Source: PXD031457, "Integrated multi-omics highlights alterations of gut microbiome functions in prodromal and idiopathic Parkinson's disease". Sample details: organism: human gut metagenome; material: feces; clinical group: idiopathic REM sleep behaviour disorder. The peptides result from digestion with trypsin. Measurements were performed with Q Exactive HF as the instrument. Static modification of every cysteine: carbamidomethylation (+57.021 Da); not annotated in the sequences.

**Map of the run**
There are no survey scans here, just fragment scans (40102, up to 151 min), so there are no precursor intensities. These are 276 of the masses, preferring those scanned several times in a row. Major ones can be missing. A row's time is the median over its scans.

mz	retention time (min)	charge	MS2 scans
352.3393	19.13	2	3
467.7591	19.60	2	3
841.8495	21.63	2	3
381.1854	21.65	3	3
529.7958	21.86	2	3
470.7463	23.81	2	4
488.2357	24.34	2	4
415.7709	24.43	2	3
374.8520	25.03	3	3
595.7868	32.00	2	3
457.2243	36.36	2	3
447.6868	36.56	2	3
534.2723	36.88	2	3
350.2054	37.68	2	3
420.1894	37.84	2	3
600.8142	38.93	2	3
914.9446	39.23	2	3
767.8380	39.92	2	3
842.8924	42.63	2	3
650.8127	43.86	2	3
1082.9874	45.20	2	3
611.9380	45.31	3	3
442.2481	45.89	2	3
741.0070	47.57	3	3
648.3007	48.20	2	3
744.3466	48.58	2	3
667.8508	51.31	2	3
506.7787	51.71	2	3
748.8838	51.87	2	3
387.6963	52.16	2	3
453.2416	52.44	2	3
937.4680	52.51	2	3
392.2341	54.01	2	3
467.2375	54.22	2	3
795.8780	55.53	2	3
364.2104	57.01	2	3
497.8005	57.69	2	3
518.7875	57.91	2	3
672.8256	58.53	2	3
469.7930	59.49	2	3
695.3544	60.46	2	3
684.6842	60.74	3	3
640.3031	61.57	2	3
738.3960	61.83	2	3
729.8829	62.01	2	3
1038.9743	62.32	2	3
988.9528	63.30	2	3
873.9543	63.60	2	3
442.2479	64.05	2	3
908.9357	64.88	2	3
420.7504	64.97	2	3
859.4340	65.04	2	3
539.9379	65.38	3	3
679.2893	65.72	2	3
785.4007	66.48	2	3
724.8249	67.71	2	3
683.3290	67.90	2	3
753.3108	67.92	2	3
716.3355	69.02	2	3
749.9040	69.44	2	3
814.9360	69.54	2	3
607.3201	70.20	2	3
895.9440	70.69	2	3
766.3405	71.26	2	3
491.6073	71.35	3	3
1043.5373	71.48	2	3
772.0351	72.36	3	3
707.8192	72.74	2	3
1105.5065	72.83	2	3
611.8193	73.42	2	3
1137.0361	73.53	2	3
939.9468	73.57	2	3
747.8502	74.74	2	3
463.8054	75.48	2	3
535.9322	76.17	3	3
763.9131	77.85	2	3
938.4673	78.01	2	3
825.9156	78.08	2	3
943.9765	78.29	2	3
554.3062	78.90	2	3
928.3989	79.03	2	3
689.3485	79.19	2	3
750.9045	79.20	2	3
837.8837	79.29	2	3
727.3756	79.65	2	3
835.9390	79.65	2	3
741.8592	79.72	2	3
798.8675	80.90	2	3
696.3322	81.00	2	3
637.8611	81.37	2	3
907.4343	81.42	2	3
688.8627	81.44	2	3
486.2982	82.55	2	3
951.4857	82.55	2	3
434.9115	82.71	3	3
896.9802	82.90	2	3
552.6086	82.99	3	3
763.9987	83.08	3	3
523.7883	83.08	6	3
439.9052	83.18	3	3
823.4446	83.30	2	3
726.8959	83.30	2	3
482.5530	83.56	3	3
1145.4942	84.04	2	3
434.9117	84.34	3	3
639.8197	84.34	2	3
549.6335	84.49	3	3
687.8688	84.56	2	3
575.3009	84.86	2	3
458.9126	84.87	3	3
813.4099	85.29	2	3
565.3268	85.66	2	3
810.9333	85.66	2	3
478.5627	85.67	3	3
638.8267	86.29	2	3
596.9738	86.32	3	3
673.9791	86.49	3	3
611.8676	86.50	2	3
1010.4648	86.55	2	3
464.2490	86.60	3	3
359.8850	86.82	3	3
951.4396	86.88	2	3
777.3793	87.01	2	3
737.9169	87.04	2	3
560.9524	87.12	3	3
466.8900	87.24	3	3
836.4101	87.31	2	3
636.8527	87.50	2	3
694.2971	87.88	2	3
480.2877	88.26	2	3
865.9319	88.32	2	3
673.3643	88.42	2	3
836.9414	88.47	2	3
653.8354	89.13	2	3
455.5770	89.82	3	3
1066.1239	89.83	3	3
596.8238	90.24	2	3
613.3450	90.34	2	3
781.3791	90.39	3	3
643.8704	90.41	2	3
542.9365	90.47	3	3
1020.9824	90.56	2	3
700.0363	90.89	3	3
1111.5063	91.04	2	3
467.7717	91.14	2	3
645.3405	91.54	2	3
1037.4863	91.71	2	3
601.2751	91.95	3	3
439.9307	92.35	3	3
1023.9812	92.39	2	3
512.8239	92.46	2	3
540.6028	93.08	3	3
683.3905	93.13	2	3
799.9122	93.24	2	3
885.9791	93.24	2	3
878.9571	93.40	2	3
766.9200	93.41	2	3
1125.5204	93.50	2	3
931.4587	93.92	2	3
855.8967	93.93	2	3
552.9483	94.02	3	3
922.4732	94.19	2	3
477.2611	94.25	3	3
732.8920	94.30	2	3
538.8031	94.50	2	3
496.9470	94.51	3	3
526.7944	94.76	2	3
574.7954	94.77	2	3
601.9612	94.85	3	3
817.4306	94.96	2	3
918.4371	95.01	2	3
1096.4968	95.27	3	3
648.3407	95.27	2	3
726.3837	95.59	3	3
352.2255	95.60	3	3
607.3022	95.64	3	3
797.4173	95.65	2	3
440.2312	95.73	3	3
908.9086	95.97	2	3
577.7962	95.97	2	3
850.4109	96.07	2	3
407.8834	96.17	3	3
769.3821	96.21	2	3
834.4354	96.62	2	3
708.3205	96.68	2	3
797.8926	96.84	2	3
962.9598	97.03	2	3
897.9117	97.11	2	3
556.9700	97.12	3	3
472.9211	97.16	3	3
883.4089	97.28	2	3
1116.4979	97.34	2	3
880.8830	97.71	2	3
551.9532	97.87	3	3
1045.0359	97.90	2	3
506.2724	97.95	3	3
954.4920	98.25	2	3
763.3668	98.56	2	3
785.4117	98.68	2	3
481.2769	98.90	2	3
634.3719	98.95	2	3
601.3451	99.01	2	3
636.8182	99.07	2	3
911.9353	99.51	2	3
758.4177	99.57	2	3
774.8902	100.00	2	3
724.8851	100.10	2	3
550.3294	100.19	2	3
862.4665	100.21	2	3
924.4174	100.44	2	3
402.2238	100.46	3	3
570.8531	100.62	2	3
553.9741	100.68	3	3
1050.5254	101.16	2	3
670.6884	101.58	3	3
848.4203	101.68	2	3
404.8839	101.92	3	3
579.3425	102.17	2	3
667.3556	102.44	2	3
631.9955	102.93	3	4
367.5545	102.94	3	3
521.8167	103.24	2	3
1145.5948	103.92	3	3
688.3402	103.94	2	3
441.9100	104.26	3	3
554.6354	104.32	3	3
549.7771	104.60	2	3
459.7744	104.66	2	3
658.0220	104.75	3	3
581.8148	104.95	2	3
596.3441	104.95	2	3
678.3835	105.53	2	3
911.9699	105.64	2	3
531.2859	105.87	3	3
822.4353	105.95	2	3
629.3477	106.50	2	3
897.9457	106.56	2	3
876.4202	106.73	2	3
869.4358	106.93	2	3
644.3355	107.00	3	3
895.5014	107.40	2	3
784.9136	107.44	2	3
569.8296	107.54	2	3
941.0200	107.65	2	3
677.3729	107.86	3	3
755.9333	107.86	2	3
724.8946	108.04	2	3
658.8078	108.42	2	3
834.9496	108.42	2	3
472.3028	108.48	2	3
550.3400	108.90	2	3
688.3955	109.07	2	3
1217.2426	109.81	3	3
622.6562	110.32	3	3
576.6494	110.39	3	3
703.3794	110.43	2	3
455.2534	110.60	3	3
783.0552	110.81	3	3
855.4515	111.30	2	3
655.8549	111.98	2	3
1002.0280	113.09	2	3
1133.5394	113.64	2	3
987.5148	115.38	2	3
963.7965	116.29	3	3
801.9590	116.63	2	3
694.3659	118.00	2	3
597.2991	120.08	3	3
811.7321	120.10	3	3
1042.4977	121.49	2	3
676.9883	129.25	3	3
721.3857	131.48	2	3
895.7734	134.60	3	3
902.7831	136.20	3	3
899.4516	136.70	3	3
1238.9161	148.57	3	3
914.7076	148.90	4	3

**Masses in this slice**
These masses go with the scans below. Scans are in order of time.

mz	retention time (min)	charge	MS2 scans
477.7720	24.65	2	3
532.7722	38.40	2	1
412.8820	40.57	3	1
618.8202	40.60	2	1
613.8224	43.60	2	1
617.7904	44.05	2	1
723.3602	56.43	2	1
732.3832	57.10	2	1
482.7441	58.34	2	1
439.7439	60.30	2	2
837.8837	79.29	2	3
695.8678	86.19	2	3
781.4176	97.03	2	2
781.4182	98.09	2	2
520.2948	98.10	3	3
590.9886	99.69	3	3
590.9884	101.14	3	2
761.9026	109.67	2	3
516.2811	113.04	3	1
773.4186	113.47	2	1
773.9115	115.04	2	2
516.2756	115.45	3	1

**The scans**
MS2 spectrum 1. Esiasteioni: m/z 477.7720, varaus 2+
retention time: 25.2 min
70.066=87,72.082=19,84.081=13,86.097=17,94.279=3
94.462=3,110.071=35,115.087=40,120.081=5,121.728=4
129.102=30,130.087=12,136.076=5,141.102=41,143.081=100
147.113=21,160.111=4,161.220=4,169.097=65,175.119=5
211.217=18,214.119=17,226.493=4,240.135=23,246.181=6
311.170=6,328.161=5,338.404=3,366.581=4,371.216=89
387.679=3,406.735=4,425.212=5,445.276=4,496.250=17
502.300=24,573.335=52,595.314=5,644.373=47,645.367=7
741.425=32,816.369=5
Assignments: 147.113 [y1 +K] | 246.181 [y2 +V] | 445.276 [y5 +AGA] | 502.300 [y6 +G] | 573.335 [y7 +A] | 644.373 [y8 +A] | 741.425 [y9 +P] | 371.216 [y9++] | 406.735 [y10++ +A] | 143.081 [b2 +AA] | 214.119 [b3 +A] | 311.170 [b4 +P] | 129.102 [y1-H2O] | 130.087 [y1-NH3] | 115.087 [a2] | 141.102 [int(AP-CO)] | 169.097 [int(AP)] | 240.135 [int(AAP)] | 425.212 [int(PAAGAG)] | 70.066 [P immonium] | 72.082 [V immonium] | 84.081 [K-NH3 immonium]
Best hit: AAAPAAGAGAVK
Confidence: 99%

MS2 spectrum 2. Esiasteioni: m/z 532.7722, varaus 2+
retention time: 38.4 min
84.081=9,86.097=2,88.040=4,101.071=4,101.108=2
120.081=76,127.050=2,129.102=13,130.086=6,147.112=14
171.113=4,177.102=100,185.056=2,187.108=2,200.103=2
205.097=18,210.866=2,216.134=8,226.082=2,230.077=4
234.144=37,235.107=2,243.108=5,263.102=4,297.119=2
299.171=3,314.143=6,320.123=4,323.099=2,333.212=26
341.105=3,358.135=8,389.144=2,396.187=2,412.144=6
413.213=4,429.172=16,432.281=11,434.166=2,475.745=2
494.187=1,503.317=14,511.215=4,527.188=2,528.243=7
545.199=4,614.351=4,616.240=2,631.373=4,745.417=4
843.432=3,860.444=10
Assignments: 147.112 [y1 +K] | 234.144 [y2 +S] | 333.212 [y3 +V] | 432.281 [y4 +V] | 503.317 [y5 +A] | 631.373 [y6 +Q] | 745.417 [y7 +N] | 860.444 [y8 +D] | 205.097 [b2 +GF] | 320.123 [b3 +D] | 434.166 [b4 +N] | 129.102 [y1-H2O] | 130.086 [y1-NH3] | 216.134 [y2-H2O] | 614.351 [y6-NH3] | 545.199 [b5-NH3] | 616.240 [b6-NH3] | 177.102 [a2] | 171.113 [int(AV)] | 187.108 [int(VS)] | 200.103 [int(QA)] | 230.077 [int(DN)] | 235.107 [int(FD-CO)] | 243.108 [int(NQ)] | 263.102 [int(FD)] | 299.171 [int(QAV)] | 314.143 [int(NQA)] | 358.135 [int(DNQ)] | 413.213 [int(NQAV)] | 429.172 [int(DNQA)] | 84.081 [K-NH3 immonium] | 88.040 [D immonium] | 101.071 [Q immonium] | 101.108 [K immonium] | 120.081 [F immonium]
Best hit: GFDNQAVVSK
Confidence: 99%

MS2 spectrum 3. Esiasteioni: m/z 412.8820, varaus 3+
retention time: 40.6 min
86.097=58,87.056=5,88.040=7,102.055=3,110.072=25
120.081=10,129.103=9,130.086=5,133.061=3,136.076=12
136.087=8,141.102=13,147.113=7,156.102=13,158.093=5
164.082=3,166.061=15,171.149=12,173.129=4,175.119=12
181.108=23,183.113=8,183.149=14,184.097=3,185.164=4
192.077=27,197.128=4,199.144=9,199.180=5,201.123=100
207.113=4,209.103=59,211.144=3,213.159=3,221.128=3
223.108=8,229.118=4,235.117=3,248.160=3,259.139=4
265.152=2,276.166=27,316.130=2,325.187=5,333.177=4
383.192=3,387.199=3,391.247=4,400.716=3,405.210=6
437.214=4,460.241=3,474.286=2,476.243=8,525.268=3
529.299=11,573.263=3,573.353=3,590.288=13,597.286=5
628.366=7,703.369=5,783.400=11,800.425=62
Assignments: 175.119 [y1 +R] | 276.166 [y2 +T] | 405.210 [y3 +E] | 476.243 [y4 +A] | 590.288 [y5 +N] | 703.369 [y6 +I] | 800.425 [y7 +P] | 400.716 [y7++] | 229.118 [b2 +DI] | 437.214 [b4 +AH] | 158.093 [y1-NH3] | 259.139 [y2-NH3] | 387.199 [y3-H2O] | 573.263 [y5-NH3] | 783.400 [y7-NH3] | 460.241 [y8-H2O++] | 88.040 [a1] | 201.123 [a2] | 181.108 [int(AH-CO)] | 183.149 [int(PI-CO)] | 209.103 [int(AH)] | 211.144 [int(PI)] | 235.117 [int(HP)] | 325.187 [int(PIN)] | 525.268 [int(PINAE)] | 86.097 [L/I immonium] | 87.056 [N immonium] | 102.055 [E immonium] | 110.072 [H immonium]
Best hit: DIAHPINAETR
Confidence: 99%

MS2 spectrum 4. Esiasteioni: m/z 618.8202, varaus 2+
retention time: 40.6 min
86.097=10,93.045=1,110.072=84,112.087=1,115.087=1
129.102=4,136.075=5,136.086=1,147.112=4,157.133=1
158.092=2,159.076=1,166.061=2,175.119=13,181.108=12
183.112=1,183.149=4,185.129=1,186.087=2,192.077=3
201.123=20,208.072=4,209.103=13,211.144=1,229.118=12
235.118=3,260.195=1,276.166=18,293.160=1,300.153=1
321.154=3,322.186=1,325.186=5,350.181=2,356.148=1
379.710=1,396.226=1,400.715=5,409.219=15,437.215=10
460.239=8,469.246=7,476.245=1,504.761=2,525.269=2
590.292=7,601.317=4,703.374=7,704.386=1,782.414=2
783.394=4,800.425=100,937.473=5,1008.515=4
The same neutral mass as scan 3, in a different charge state and at about the same time. Recurring here: scan 3's b4, y1, y2, y4, y5, y6, y7 and y7++.
Assignments: 175.119 [y1 +R] | 276.166 [y2 +T] | 476.245 [y4 +AE] | 590.292 [y5 +N] | 703.374 [y6 +I] | 800.425 [y7 +P] | 400.715 [y7++] | 937.473 [y8 +H] | 469.246 [y8++] | 1008.515 [y9 +A] | 504.761 [y9++] | 229.118 [b2 +DI] | 300.153 [b3 +A] | 437.215 [b4 +H] | 158.092 [y1-NH3] | 782.414 [y7-H2O] | 783.394 [y7-NH3] | 460.239 [y8-H2O++] | 201.123 [a2] | 409.219 [a4] | 157.133 [int(IA-CO)] | 181.108 [int(AH-CO)] | 183.149 [int(PI-CO)] | 185.129 [int(IA)] | 186.087 [int(NA)] | 209.103 [int(AH)] | 211.144 [int(PI)] | 235.118 [int(HP)] | 322.186 [int(IAH)] | 325.186 [int(PIN)] | 396.226 [int(PINA)] | 525.269 [int(PINAE)] | 86.097 [L/I immonium] | 110.072 [H immonium] | 112.087 [R-NH3 immonium]
Best hit: DIAHPINAETR
Confidence: 99%

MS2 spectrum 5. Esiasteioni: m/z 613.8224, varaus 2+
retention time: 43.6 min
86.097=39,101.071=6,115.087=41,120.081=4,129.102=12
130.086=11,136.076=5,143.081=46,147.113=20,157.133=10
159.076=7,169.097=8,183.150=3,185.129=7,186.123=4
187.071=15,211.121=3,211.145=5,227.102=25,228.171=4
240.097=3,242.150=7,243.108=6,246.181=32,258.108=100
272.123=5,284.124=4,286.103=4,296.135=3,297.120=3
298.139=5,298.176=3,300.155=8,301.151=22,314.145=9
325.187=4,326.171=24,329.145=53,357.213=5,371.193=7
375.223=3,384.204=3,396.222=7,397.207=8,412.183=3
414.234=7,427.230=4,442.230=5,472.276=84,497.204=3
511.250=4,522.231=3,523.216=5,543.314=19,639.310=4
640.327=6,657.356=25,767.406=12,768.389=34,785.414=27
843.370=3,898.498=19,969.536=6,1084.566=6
Assignments: 147.113 [y1 +K] | 246.181 [y2 +V] | 375.223 [y3 +E] | 472.276 [y4 +P] | 543.314 [y5 +A] | 657.356 [y6 +N] | 785.414 [y7 +Q] | 898.498 [y8 +I] | 969.536 [y9 +A] | 1084.566 [y10 +D] | 143.081 [b2 +AA] | 258.108 [b3 +D] | 329.145 [b4 +A] | 442.230 [b5 +I] | 129.102 [y1-H2O] | 130.086 [y1-NH3] | 228.171 [y2-H2O] | 357.213 [y3-H2O] | 640.327 [y6-NH3] | 767.406 [y7-H2O] | 768.389 [y7-NH3] | 384.204 [y7-H2O++] | 240.097 [b3-H2O] | 115.087 [a2] | 301.151 [a4] | 414.234 [a5] | 157.133 [int(AI-CO)] | 159.076 [int(AD-CO)] | 169.097 [int(AP)] | 185.129 [int(AI)] | 187.071 [int(AD)] | 227.102 [int(PE)] | 242.150 [int(IQ)] | 243.108 [int(QN)] | 298.139 [int(APE)] | 300.155 [int(DAI)] | 314.145 [int(QNA)] | 326.171 [int(PEV)] | 371.193 [int(ADAI)] | 397.207 [int(APEV)] | 412.183 [int(NAPE)] | 427.230 [int(AIQN)] | 86.097 [L/I immonium] | 101.071 [Q immonium]
Best hit: AADAIQNAPEVK
Confidence: 99%

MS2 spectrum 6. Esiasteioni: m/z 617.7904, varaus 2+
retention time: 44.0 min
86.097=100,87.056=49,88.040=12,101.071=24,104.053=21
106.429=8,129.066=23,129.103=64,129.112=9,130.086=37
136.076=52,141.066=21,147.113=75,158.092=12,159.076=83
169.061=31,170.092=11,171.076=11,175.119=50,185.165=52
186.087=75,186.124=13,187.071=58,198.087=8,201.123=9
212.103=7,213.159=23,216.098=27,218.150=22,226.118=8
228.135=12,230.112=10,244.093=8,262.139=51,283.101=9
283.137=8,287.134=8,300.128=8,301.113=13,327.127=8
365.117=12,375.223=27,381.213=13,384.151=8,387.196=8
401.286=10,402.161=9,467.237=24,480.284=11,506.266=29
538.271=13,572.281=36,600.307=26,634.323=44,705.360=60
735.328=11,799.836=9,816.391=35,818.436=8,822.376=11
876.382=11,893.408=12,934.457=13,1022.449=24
Assignments: 147.113 [y1 +K] | 262.139 [y2 +D] | 375.223 [y3 +L] | 506.266 [y4 +M] | 634.323 [y6 +GA] | 705.360 [y7 +A] | 934.457 [y9 +TQ] | 187.071 [b2 +DA] | 301.113 [b3 +N] | 402.161 [b4 +T] | 129.103 [y1-H2O] | 130.086 [y1-NH3] | 816.391 [y8-NH3] | 169.061 [b2-H2O] | 283.101 [b3-H2O] | 384.151 [b4-H2O] | 88.040 [a1] | 159.076 [a2] | 129.066 [int(AG)] | 158.092 [int(AN-CO)] | 186.087 [int(AN)] | 198.087 [int(NT-H2O)] | 212.103 [int(TQ-H2O)] | 216.098 [int(NT)] | 230.112 [int(TQ)] | 287.134 [int(ANT)] | 86.097 [L/I immonium] | 87.056 [N immonium] | 101.071 [Q immonium] | 104.053 [M immonium]
Best hit: DANTQAGAMLDK
Confidence: 99%

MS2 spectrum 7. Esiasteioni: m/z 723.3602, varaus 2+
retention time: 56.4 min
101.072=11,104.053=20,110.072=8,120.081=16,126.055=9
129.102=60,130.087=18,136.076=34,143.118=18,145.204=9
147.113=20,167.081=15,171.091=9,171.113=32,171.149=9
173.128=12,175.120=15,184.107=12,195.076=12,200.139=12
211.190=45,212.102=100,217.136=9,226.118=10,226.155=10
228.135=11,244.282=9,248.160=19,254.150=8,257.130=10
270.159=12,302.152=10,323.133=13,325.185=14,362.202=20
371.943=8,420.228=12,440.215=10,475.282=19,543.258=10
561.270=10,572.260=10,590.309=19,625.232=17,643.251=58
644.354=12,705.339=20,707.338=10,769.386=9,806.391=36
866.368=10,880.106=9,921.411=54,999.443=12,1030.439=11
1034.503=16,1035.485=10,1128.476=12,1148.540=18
Assignments: 147.113 [y1 +K] | 248.160 [y2 +T] | 362.202 [y3 +N] | 475.282 [y4 +L] | 590.309 [y5 +D] | 705.339 [y6 +N[+0.9840]] | 806.391 [y7 +T] | 921.411 [y8 +D] | 1034.503 [y9 +I] | 1148.540 [y10 +N] | 129.102 [y1-H2O] | 130.087 [y1-NH3] | 173.128 [a2] | 325.185 [int(PNI)] | 440.215 [int(PNID)]
Best hit: LSPNIDTN[+0.9840]DLNTK
Confidence: 99%

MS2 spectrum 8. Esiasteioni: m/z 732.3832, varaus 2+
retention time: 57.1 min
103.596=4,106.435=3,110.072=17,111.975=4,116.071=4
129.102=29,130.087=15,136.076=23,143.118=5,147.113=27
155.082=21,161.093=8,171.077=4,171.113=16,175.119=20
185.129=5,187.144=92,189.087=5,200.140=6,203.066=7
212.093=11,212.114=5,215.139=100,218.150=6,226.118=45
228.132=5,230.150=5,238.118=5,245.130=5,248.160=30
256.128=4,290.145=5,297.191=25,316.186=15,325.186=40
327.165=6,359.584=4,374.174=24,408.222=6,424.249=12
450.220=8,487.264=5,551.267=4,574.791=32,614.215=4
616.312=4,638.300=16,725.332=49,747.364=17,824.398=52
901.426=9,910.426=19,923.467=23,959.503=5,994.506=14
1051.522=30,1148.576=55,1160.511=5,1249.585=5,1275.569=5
Assignments: 147.113 [y1 +K] | 248.160 [y2 +T] | 450.220 [y4 +SD] | 551.267 [y5 +T] | 638.300 [y6 +S] | 725.332 [y7 +S] | 824.398 [y8 +V] | 923.467 [y9 +V] | 994.506 [y10 +A] | 1051.522 [y11 +G] | 1148.576 [y12 +P] | 574.791 [y12++] | 215.139 [b2 +TL] | 316.186 [b3 +T] | 129.102 [y1-H2O] | 130.087 [y1-NH3] | 230.150 [y2-H2O] | 616.312 [y13-H2O++] | 187.144 [a2] | 143.118 [int(AV-CO)] | 155.082 [int(PG)] | 161.093 [int(ST-CO)] | 171.077 [int(ST-H2O)] | 171.113 [int(AV)] | 189.087 [int(ST)] | 203.066 [int(SD)] | 226.118 [int(PGA)] | 228.132 [int(GAV)] | 238.118 [int(TPG-H2O)] | 256.128 [int(TPG)] | 325.186 [int(PGAV)] | 327.165 [int(TPGA)]
Best hit: TLTPGAVVSSTSDTK
Confidence: 99%

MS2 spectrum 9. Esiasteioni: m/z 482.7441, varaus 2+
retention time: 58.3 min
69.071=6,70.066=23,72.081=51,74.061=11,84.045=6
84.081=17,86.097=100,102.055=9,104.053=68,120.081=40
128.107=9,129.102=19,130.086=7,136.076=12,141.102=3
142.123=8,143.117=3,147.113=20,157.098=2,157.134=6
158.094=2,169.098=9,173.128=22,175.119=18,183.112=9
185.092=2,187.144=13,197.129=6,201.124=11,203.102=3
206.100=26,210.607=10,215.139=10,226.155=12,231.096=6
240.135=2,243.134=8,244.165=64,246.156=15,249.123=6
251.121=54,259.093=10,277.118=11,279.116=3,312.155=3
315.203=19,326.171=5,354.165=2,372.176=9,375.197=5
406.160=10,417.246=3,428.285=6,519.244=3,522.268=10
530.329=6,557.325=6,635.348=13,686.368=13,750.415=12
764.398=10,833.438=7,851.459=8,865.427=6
Assignments: 147.113 [y1 +K] | 244.165 [y2 +P] | 315.203 [y3 +A] | 428.285 [y4 +I] | 557.325 [y5 +E] | 686.368 [y6 +E] | 833.438 [y7 +F] | 279.116 [b2 +MF] | 129.102 [y1-H2O] | 130.086 [y1-NH3] | 226.155 [y2-H2O] | 251.121 [a2] | 141.102 [int(AP-CO)] | 169.098 [int(AP)] | 215.139 [int(EI-CO)] | 231.096 [int(EE-CO)] | 243.134 [int(EI)] | 249.123 [int(FE-CO)] | 259.093 [int(EE)] | 277.118 [int(FE)] | 354.165 [int(EEI-H2O)] | 372.176 [int(EEI)] | 406.160 [int(FEE)] | 519.244 [int(FEEI)] | 70.066 [P immonium] | 84.045 [E-H2O immonium] | 84.081 [K-NH3 immonium] | 86.097 [L/I immonium] | 102.055 [E immonium] | 104.053 [M immonium] | 120.081 [F immonium]
Best hit: MFEEIAPK
Confidence: 99%

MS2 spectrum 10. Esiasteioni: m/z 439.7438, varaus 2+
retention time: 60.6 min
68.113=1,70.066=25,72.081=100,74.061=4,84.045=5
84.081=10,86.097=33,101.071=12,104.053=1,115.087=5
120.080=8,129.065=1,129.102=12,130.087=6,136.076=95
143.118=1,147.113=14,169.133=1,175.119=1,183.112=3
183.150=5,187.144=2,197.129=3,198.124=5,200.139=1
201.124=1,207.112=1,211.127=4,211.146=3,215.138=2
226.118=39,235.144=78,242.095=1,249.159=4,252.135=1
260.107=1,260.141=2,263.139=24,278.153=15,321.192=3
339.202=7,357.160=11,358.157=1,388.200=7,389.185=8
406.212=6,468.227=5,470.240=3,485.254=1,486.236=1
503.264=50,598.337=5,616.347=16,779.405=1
Assignments: nothing assigned
Best hit: unassigned

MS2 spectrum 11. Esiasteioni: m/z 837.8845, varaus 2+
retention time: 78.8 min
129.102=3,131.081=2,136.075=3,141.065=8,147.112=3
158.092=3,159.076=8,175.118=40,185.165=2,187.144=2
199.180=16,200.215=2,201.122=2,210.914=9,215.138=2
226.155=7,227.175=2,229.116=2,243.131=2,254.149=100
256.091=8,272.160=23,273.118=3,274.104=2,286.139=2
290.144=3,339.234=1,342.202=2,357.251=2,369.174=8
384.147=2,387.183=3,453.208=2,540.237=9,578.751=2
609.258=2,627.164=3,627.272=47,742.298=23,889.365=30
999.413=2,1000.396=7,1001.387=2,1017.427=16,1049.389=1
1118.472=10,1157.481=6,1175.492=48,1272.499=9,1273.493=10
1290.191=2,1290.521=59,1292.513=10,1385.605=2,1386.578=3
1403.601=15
Assignments: 175.118 [y1 +R] | 290.144 [y2 +D] | 453.208 [y3 +Y] | 540.237 [y4 +S] | 627.272 [y5 +S] | 742.298 [y6 +D] | 889.365 [y7 +F] | 1017.427 [y8 +Q] | 1118.472 [y9 +T] | 1175.492 [y10 +G] | 1290.521 [y11 +D] | 1403.601 [y12 +I] | 159.076 [b2 +GT] | 272.160 [b3 +L] | 158.092 [y1-NH3] | 273.118 [y2-NH3] | 609.258 [y5-H2O] | 999.413 [y8-H2O] | 1000.396 [y8-NH3] | 1157.481 [y10-H2O] | 1272.499 [y11-H2O] | 1273.493 [y11-NH3] | 1386.578 [y12-NH3] | 141.065 [b2-H2O] | 254.149 [b3-H2O] | 131.081 [a2] | 187.144 [int(TL-CO)] | 199.180 [int(LI-CO)] | 201.122 [int(ID-CO)] | 215.138 [int(TL)] | 227.175 [int(LI)] | 229.116 [int(ID)] | 256.091 [int(DGT-H2O)] | 274.104 [int(DGT)] | 286.139 [int(IDG)] | 342.202 [int(LID)] | 387.183 [int(IDGT)] | 136.075 [Y immonium]
Best hit: GTLIDGTQFDSSYDR
Confidence: 99%

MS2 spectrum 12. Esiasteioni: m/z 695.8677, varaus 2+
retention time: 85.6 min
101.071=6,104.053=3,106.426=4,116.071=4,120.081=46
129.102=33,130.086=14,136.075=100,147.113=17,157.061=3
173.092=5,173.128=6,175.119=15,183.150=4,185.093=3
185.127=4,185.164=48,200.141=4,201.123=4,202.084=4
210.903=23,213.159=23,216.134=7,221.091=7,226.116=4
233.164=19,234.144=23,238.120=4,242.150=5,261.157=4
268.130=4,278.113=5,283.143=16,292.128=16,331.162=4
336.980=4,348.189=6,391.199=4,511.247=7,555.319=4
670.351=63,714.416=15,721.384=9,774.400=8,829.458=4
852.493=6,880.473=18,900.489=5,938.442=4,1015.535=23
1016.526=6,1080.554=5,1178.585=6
Assignments: nothing assigned
Best hit: unidentified

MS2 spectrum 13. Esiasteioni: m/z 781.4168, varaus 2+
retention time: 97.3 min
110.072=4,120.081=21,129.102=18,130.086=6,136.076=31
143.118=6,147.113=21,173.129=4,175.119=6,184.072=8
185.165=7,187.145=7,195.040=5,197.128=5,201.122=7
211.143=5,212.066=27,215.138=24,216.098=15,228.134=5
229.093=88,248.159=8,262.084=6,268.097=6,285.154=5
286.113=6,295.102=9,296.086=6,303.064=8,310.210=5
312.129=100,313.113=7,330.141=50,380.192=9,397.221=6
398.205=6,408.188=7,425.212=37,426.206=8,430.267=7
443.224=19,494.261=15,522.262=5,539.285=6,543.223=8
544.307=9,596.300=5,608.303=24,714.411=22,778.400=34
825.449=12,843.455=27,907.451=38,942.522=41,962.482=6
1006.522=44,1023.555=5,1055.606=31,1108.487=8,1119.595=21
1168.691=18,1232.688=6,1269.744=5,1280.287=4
Assignments: 147.113 [y1 +K] | 248.159 [y2 +T] | 494.261 [y4 +M[+15.9949]V] | 608.303 [y5 +N] | 778.400 [y7 +GI] | 907.451 [y8 +E] | 1006.522 [y9 +V] | 1119.595 [y10 +L] | 1232.688 [y11 +L] | 229.093 [b2 +NN] | 330.141 [b3 +T] | 443.224 [b4 +L] | 129.102 [y1-H2O] | 130.086 [y1-NH3] | 430.267 [y4-CH4SO] | 544.307 [y5-CH4SO] | 714.411 [y7-CH4SO] | 843.455 [y8-CH4SO] | 942.522 [y9-CH4SO] | 1055.606 [y10-CH4SO] | 1168.691 [y11-CH4SO] | 1269.744 [y12-CH4SO] | 212.066 [b2-NH3] | 312.129 [b3-H2O] | 313.113 [b3-NH3] | 425.212 [b4-H2O] | 539.285 [b5-NH3] | 173.129 [int(VT-CO)] | 187.145 [int(TL-CO)] | 197.128 [int(TL-H2O)] | 201.122 [int(VT)] | 215.138 [int(TL)] | 216.098 [int(NT)] | 228.134 [int(IN)] | 262.084 [int(NM[+15.9949])] | 285.154 [int(GIN)]
Best hit: NNTLLVEGINM[+15.9949]VTK
Confidence: 99%

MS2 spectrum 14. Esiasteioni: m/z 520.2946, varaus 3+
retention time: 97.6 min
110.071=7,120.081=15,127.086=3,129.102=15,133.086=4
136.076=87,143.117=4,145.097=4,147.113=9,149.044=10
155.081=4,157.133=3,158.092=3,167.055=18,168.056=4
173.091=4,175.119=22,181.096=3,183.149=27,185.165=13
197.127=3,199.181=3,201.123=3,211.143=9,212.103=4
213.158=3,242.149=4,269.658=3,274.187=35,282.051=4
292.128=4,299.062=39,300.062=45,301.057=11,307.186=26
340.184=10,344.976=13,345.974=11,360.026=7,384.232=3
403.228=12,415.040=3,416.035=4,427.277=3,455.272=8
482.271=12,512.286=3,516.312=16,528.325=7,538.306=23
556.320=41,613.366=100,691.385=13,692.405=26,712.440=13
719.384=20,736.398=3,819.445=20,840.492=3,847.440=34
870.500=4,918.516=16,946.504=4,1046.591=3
Assignments: 175.119 [y1 +R] | 274.187 [y2 +V] | 403.228 [y3 +E] | 516.312 [y4 +I] | 613.366 [y5 +P] | 307.186 [y5++] | 712.440 [y6 +V] | 840.492 [y7 +Q] | 384.232 [b4] | 455.272 [b5 +A] | 556.320 [b6 +T] | 719.384 [b7 +Y] | 847.440 [b8 +Q] | 946.504 [b9 +V] | 158.092 [y1-NH3] | 127.086 [b2-NH3++] | 538.306 [b6-H2O] | 269.658 [b6-H2O++] | 427.277 [a5] | 528.325 [a6] | 691.385 [a7] | 819.445 [a8] | 918.516 [a9] | 145.097 [int(AT-CO)] | 155.081 [int(AT-H2O)] | 173.091 [int(AT)] | 183.149 [int(PI-CO)] | 197.127 [int(VP)] | 211.143 [int(PI)] | 292.128 [int(YQ)] | 340.184 [int(PIE)] | 136.076 [Y immonium]
Best hit: RIGGATYQVPIEVR
Confidence: 99%

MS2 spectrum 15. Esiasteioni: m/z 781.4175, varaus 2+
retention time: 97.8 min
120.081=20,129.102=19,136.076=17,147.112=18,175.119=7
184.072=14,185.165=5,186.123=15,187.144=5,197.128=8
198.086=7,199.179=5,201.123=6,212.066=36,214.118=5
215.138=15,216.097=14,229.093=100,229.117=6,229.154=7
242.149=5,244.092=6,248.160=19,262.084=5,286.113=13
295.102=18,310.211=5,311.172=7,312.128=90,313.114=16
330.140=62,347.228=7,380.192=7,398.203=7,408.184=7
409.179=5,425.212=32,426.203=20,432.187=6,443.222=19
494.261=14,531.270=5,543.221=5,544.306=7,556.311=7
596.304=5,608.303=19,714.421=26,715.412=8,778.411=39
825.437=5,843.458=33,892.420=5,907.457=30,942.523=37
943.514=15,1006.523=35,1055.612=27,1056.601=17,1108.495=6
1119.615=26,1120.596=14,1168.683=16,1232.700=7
The same precursor as scan 13. Shared peaks include scan 13's y2, y4, y5, y7, y8, y9, y10 and y11.
Assignments: 147.112 [y1 +K] | 248.160 [y2 +T] | 347.228 [y3 +V] | 494.261 [y4 +M[+15.9949]] | 608.303 [y5 +N] | 778.411 [y7 +GI] | 907.457 [y8 +E] | 1006.523 [y9 +V] | 1119.615 [y10 +L] | 1232.700 [y11 +L] | 229.093 [b2 +NN] | 330.140 [b3 +T] | 443.222 [b4 +L] | 556.311 [b5 +L] | 129.102 [y1-H2O] | 544.306 [y5-CH4SO] | 843.458 [y8-CH4SO] | 942.523 [y9-CH4SO] | 1055.612 [y10-CH4SO] | 1168.683 [y11-CH4SO] | 212.066 [b2-NH3] | 312.128 [b3-H2O] | 313.114 [b3-NH3] | 425.212 [b4-H2O] | 426.203 [b4-NH3] | 187.144 [int(TL-CO)] | 197.128 [int(TL-H2O)] | 198.086 [int(NT-H2O)] | 201.123 [int(VT)] | 215.138 [int(TL)] | 216.097 [int(NT)] | 229.117 [int(VE)] | 262.084 [int(NM[+15.9949])] | 432.187 [int(GINM[+15.9949])]
Best hit: NNTLLVEGINM[+15.9949]VTK
Confidence: 99%

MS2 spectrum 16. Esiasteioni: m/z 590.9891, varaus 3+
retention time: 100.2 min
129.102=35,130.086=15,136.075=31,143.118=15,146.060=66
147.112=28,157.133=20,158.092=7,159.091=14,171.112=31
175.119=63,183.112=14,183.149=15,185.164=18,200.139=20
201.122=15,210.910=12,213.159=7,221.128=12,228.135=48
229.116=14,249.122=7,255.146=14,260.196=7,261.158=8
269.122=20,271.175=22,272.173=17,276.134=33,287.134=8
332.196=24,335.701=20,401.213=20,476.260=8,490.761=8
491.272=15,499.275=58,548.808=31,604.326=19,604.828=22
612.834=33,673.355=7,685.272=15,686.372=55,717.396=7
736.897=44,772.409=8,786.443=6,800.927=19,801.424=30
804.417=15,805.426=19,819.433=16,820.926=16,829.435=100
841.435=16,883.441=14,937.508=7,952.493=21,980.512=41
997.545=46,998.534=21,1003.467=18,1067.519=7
Assignments: nothing assigned
Best hit: no reliable match

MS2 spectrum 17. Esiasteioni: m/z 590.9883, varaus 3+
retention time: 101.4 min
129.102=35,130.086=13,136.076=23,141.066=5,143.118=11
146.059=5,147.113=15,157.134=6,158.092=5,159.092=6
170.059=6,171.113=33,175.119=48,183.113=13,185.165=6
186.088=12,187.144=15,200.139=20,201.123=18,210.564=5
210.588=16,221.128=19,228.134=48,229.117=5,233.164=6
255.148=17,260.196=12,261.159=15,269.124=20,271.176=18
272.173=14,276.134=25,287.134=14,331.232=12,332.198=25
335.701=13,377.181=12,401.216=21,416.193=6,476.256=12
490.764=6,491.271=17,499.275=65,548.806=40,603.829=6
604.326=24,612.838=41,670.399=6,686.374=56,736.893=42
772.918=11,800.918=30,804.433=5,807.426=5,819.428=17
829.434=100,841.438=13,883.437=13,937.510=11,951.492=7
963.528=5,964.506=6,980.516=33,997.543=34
Assignments: nothing assigned
Best hit: unassigned

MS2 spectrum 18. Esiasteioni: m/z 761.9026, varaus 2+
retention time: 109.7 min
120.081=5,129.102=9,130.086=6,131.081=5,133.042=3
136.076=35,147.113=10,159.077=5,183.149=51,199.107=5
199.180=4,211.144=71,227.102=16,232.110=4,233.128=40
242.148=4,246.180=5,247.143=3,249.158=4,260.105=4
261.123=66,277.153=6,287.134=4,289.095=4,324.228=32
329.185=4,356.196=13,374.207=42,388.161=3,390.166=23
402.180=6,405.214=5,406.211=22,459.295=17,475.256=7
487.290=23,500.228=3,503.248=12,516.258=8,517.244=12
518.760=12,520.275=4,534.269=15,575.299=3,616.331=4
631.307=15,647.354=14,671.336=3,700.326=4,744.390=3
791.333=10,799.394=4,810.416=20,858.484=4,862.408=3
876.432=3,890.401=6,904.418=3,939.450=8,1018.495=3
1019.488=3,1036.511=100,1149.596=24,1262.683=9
Assignments: 147.113 [y1 +K] | 246.180 [y2 +V] | 406.211 [y3 +C] | 534.269 [y4 +Q] | 647.354 [y5 +L] | 810.416 [y6 +Y] | 939.450 [y7 +E] | 1036.511 [y8 +P] | 518.760 [y8++] | 1149.596 [y9 +L] | 575.299 [y9++] | 1262.683 [y10 +I] | 261.123 [b2 +YP] | 374.207 [b3 +I] | 487.290 [b4 +L] | 129.102 [y1-H2O] | 130.086 [y1-NH3] | 516.258 [y4-H2O] | 517.244 [y4-NH3] | 1018.495 [y8-H2O] | 1019.488 [y8-NH3] | 356.196 [b3-H2O] | 233.128 [a2] | 459.295 [a4] | 183.149 [int(PI-CO)] | 199.107 [int(PE-CO)] | 211.144 [int(PI)] | 227.102 [int(PE)] | 232.110 [int(CV-CO)] | 242.148 [int(LQ)] | 249.158 [int(YL-CO)] | 260.105 [int(CV)] | 277.153 [int(YL)] | 289.095 [int(QC)] | 324.228 [int(PIL)] | 390.166 [int(PEY)] | 402.180 [int(LQC)] | 405.214 [int(YLQ)] | 503.248 [int(LPEY)] | 631.307 [int(PEYLQ)] | 791.333 [int(PEYLQC)] | 133.042 [C(cam) immonium] | 136.076 [Y immonium]
Best hit: YPILPEYLQCVK
Confidence: 99%

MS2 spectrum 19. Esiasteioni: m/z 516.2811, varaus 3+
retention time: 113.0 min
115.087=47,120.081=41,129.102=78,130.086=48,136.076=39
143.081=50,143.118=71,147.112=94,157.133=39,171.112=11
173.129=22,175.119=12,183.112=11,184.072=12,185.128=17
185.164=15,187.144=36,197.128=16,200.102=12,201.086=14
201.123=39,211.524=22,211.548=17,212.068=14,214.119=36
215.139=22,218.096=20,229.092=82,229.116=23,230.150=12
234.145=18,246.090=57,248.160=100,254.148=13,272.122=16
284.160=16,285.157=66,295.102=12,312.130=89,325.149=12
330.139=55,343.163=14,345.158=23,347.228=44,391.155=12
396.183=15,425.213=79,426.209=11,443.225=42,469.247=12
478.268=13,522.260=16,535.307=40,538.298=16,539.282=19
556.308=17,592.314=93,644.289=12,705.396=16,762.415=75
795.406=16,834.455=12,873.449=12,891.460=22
Assignments: 147.112 [y1 +K] | 248.160 [y2 +T] | 347.228 [y3 +V] | 478.268 [y4 +M] | 592.314 [y5 +N] | 705.396 [y6 +I] | 762.415 [y7 +G] | 891.460 [y8 +E] | 229.092 [b2 +NN] | 330.139 [b3 +T] | 443.225 [b4 +L] | 556.308 [b5 +L] | 129.102 [y1-H2O] | 130.086 [y1-NH3] | 230.150 [y2-H2O] | 873.449 [y8-H2O] | 212.068 [b2-NH3] | 312.130 [b3-H2O] | 425.213 [b4-H2O] | 538.298 [b5-H2O] | 539.282 [b5-NH3] | 143.118 [int(GI-CO)] | 171.112 [int(GI)] | 173.129 [int(VT-CO)] | 183.112 [int(VT-H2O)] | 187.144 [int(TL-CO)] | 197.128 [int(TL-H2O)] | 201.123 [int(VT)] | 215.139 [int(TL)] | 218.096 [int(NM-CO)] | 229.116 [int(VE)] | 246.090 [int(NM)] | 285.157 [int(GIN)] | 345.158 [int(NMV)]
Best hit: NNTLLVEGINMVTK as its M+1 isotope
Confidence: 99%

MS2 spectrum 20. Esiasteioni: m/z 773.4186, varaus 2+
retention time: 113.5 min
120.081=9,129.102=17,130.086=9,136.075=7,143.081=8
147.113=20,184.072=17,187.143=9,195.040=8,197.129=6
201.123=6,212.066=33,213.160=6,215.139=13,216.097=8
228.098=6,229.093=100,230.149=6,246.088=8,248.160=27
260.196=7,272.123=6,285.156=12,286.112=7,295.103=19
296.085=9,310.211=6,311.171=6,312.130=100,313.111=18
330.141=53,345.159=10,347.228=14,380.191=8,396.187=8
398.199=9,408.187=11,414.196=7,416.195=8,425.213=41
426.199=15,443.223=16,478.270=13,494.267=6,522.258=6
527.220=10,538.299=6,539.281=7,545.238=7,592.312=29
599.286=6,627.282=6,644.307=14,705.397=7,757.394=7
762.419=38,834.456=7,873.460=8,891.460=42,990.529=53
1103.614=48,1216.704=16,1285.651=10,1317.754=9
Against scan 13, the neutral mass is about 16.00 Da lighter. Shared peaks include scan 13's b2, b3, b4, y1 and y2. Moved by the same mass: that scan's y4 to 478.270, y5 to 592.312, y7 to 762.419, y8 to 891.460, y9 to 990.529.
Assignments: 147.113 [y1 +K] | 248.160 [y2 +T] | 347.228 [y3 +V] | 478.270 [y4 +M] | 592.312 [y5 +N] | 705.397 [y6 +I] | 762.419 [y7 +G] | 891.460 [y8 +E] | 990.529 [y9 +V] | 1103.614 [y10 +L] | 1216.704 [y11 +L] | 1317.754 [y12 +T] | 229.093 [b2 +NN] | 330.141 [b3 +T] | 443.223 [b4 +L] | 129.102 [y1-H2O] | 130.086 [y1-NH3] | 230.149 [y2-H2O] | 212.066 [b2-NH3] | 312.130 [b3-H2O] | 313.111 [b3-NH3] | 425.213 [b4-H2O] | 426.199 [b4-NH3] | 538.299 [b5-H2O] | 539.281 [b5-NH3] | 187.143 [int(TL-CO)] | 197.129 [int(TL-H2O)] | 201.123 [int(VT)] | 213.160 [int(LV)] | 215.139 [int(TL)] | 216.097 [int(NT)] | 285.156 [int(GIN)] | 345.159 [int(NMV)] | 414.196 [int(EGIN)] | 416.195 [int(GINM)]
Best hit: NNTLLVEGINMVTK
Confidence: 99%

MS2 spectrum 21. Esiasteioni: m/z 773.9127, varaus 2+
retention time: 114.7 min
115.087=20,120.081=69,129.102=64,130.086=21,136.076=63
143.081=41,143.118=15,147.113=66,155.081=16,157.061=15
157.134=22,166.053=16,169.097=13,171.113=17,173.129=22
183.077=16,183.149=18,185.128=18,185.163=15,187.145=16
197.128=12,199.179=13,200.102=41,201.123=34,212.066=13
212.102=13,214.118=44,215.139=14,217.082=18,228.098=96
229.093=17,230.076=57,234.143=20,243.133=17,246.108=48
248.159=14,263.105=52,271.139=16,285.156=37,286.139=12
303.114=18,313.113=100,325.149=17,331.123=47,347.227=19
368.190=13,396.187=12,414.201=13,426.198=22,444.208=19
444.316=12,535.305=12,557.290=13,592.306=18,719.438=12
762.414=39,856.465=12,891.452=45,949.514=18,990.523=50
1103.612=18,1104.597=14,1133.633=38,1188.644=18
Compared with scan 20, this peptide measures about 0.99 Da heavier. Recurring here: that scan's y1, y2, y3, y5, y7, y8, y9 and y10. Moved by the same mass: scan 20's b2 to 230.076, b3 to 331.123, b4 to 444.208.
Assignments: 147.113 [y1 +K] | 248.159 [y2 +T] | 347.227 [y3 +V] | 592.306 [y5 +NM] | 762.414 [y7 +GI] | 891.452 [y8 +E] | 990.523 [y9 +V] | 1103.612 [y10 +L] | 230.076 [b2 +N[+0.9840]N] | 331.123 [b3 +T] | 444.208 [b4 +L] | 557.290 [b5 +L] | 129.102 [y1-H2O] | 130.086 [y1-NH3] | 212.066 [b2-H2O] | 313.113 [b3-H2O] | 426.198 [b4-H2O] | 285.156 [int(GIN)] | 286.139 [int(VEG)]
Best hit: N[+0.9840]NTLLVEGINMVTK
Confidence: 50%
Also possible: NN[+0.9840]TLLVEGINMVTK (confidence 45%)
Localization is not certain.

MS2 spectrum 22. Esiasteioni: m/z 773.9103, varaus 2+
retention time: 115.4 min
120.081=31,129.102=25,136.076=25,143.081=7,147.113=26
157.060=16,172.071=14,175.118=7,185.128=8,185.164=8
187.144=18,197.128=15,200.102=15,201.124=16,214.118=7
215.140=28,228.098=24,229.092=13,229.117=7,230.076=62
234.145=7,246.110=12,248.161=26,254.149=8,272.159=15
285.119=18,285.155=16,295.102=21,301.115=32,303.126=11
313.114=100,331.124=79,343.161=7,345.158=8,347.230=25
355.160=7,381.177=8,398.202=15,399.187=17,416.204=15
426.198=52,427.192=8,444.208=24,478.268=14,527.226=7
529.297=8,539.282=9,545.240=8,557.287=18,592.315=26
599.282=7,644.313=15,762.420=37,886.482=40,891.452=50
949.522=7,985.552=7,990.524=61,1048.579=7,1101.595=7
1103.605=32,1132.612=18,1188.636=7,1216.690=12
Compared with scan 20, this peptide measures about 0.98 Da heavier. Shared peaks include scan 20's y3, y4, y5, y7, y8, y9, y10 and y11. Shifted by that mass: scan 20's b2 to 230.076, b3 to 331.124, b4 to 444.208.
Assignments: 147.113 [y1 +K] | 248.161 [y2 +T] | 347.230 [y3 +V] | 478.268 [y4 +M] | 592.315 [y5 +N] | 762.420 [y7 +GI] | 891.452 [y8 +E] | 990.524 [y9 +V] | 1103.605 [y10 +L] | 1216.690 [y11 +L] | 230.076 [b2 +N[+0.9840]N] | 331.124 [b3 +T] | 444.208 [b4 +L] | 557.287 [b5 +L] | 129.102 [y1-H2O] | 313.114 [b3-H2O] | 426.198 [b4-H2O] | 539.282 [b5-H2O] | 303.126 [a3] | 529.297 [a5] | 187.144 [int(TL-CO)] | 197.128 [int(TL-H2O)] | 201.124 [int(VT)] | 215.140 [int(TL)] | 229.117 [int(VE)] | 285.155 [int(GIN)] | 345.158 [int(NMV)]
Best hit: N[+0.9840]NTLLVEGINMVTK
Confidence: 75%
Also possible: NN[+0.9840]TLLVEGINMVTK (confidence 20%)
Localization is not certain.

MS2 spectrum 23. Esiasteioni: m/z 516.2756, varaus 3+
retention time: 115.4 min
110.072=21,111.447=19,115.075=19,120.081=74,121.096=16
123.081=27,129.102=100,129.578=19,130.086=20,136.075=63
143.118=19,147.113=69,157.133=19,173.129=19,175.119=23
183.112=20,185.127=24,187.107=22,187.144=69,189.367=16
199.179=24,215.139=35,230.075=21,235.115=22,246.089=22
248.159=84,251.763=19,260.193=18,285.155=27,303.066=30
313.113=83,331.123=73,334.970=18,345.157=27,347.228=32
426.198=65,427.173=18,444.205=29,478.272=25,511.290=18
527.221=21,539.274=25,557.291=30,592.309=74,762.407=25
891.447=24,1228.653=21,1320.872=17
Compared with scan 20, the neutral mass is about 0.98 Da heavier. Shared peaks include scan 20's y1, y2, y3, y4, y5, y7 and y8. Moved by the same mass: scan 20's b2 to 230.075, b3 to 331.123, b4 to 444.205.
Assignments: 147.113 [y1 +K] | 248.159 [y2 +T] | 347.228 [y3 +V] | 478.272 [y4 +M] | 592.309 [y5 +N] | 762.407 [y7 +GI] | 891.447 [y8 +E] | 230.075 [b2 +N[+0.9840]N] | 331.123 [b3 +T] | 444.205 [b4 +L] | 557.291 [b5 +L] | 129.102 [y1-H2O] | 130.086 [y1-NH3] | 313.113 [b3-H2O] | 426.198 [b4-H2O] | 539.274 [b5-H2O] | 187.144 [int(TL-CO)] | 215.139 [int(TL)] | 246.089 [int(NM)] | 285.155 [int(GIN)] | 345.157 [int(NMV)]
Best hit: N[+0.9840]NTLLVEGINMVTK
Confidence: 75%
Also possible: NN[+0.9840]TLLVEGINMVTK (confidence 20%)
Localization is not certain.

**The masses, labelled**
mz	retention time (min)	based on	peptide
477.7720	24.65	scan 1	AAAPAAGAGAVK
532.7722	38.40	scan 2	GFDNQAVVSK
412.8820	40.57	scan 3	DIAHPINAETR
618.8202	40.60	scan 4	DIAHPINAETR
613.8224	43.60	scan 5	AADAIQNAPEVK
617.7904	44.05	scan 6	DANTQAGAMLDK
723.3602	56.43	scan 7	LSPNIDTN[+0.9840]DLNTK
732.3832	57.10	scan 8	TLTPGAVVSSTSDTK
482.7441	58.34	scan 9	MFEEIAPK
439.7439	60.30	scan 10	no label
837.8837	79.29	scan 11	GTLIDGTQFDSSYDR
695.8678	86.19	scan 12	no label
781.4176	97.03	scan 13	NNTLLVEGINM[+15.9949]VTK
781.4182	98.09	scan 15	NNTLLVEGINM[+15.9949]VTK
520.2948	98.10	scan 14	RIGGATYQVPIEVR
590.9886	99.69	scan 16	no label
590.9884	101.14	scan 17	no label
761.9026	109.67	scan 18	YPILPEYLQCVK
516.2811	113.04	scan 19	NNTLLVEGINMVTK as its M+1 isotope
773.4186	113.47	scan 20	NNTLLVEGINMVTK
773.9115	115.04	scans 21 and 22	N[+0.9840]NTLLVEGINMVTK (site uncertain)
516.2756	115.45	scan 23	N[+0.9840]NTLLVEGINMVTK (site uncertain)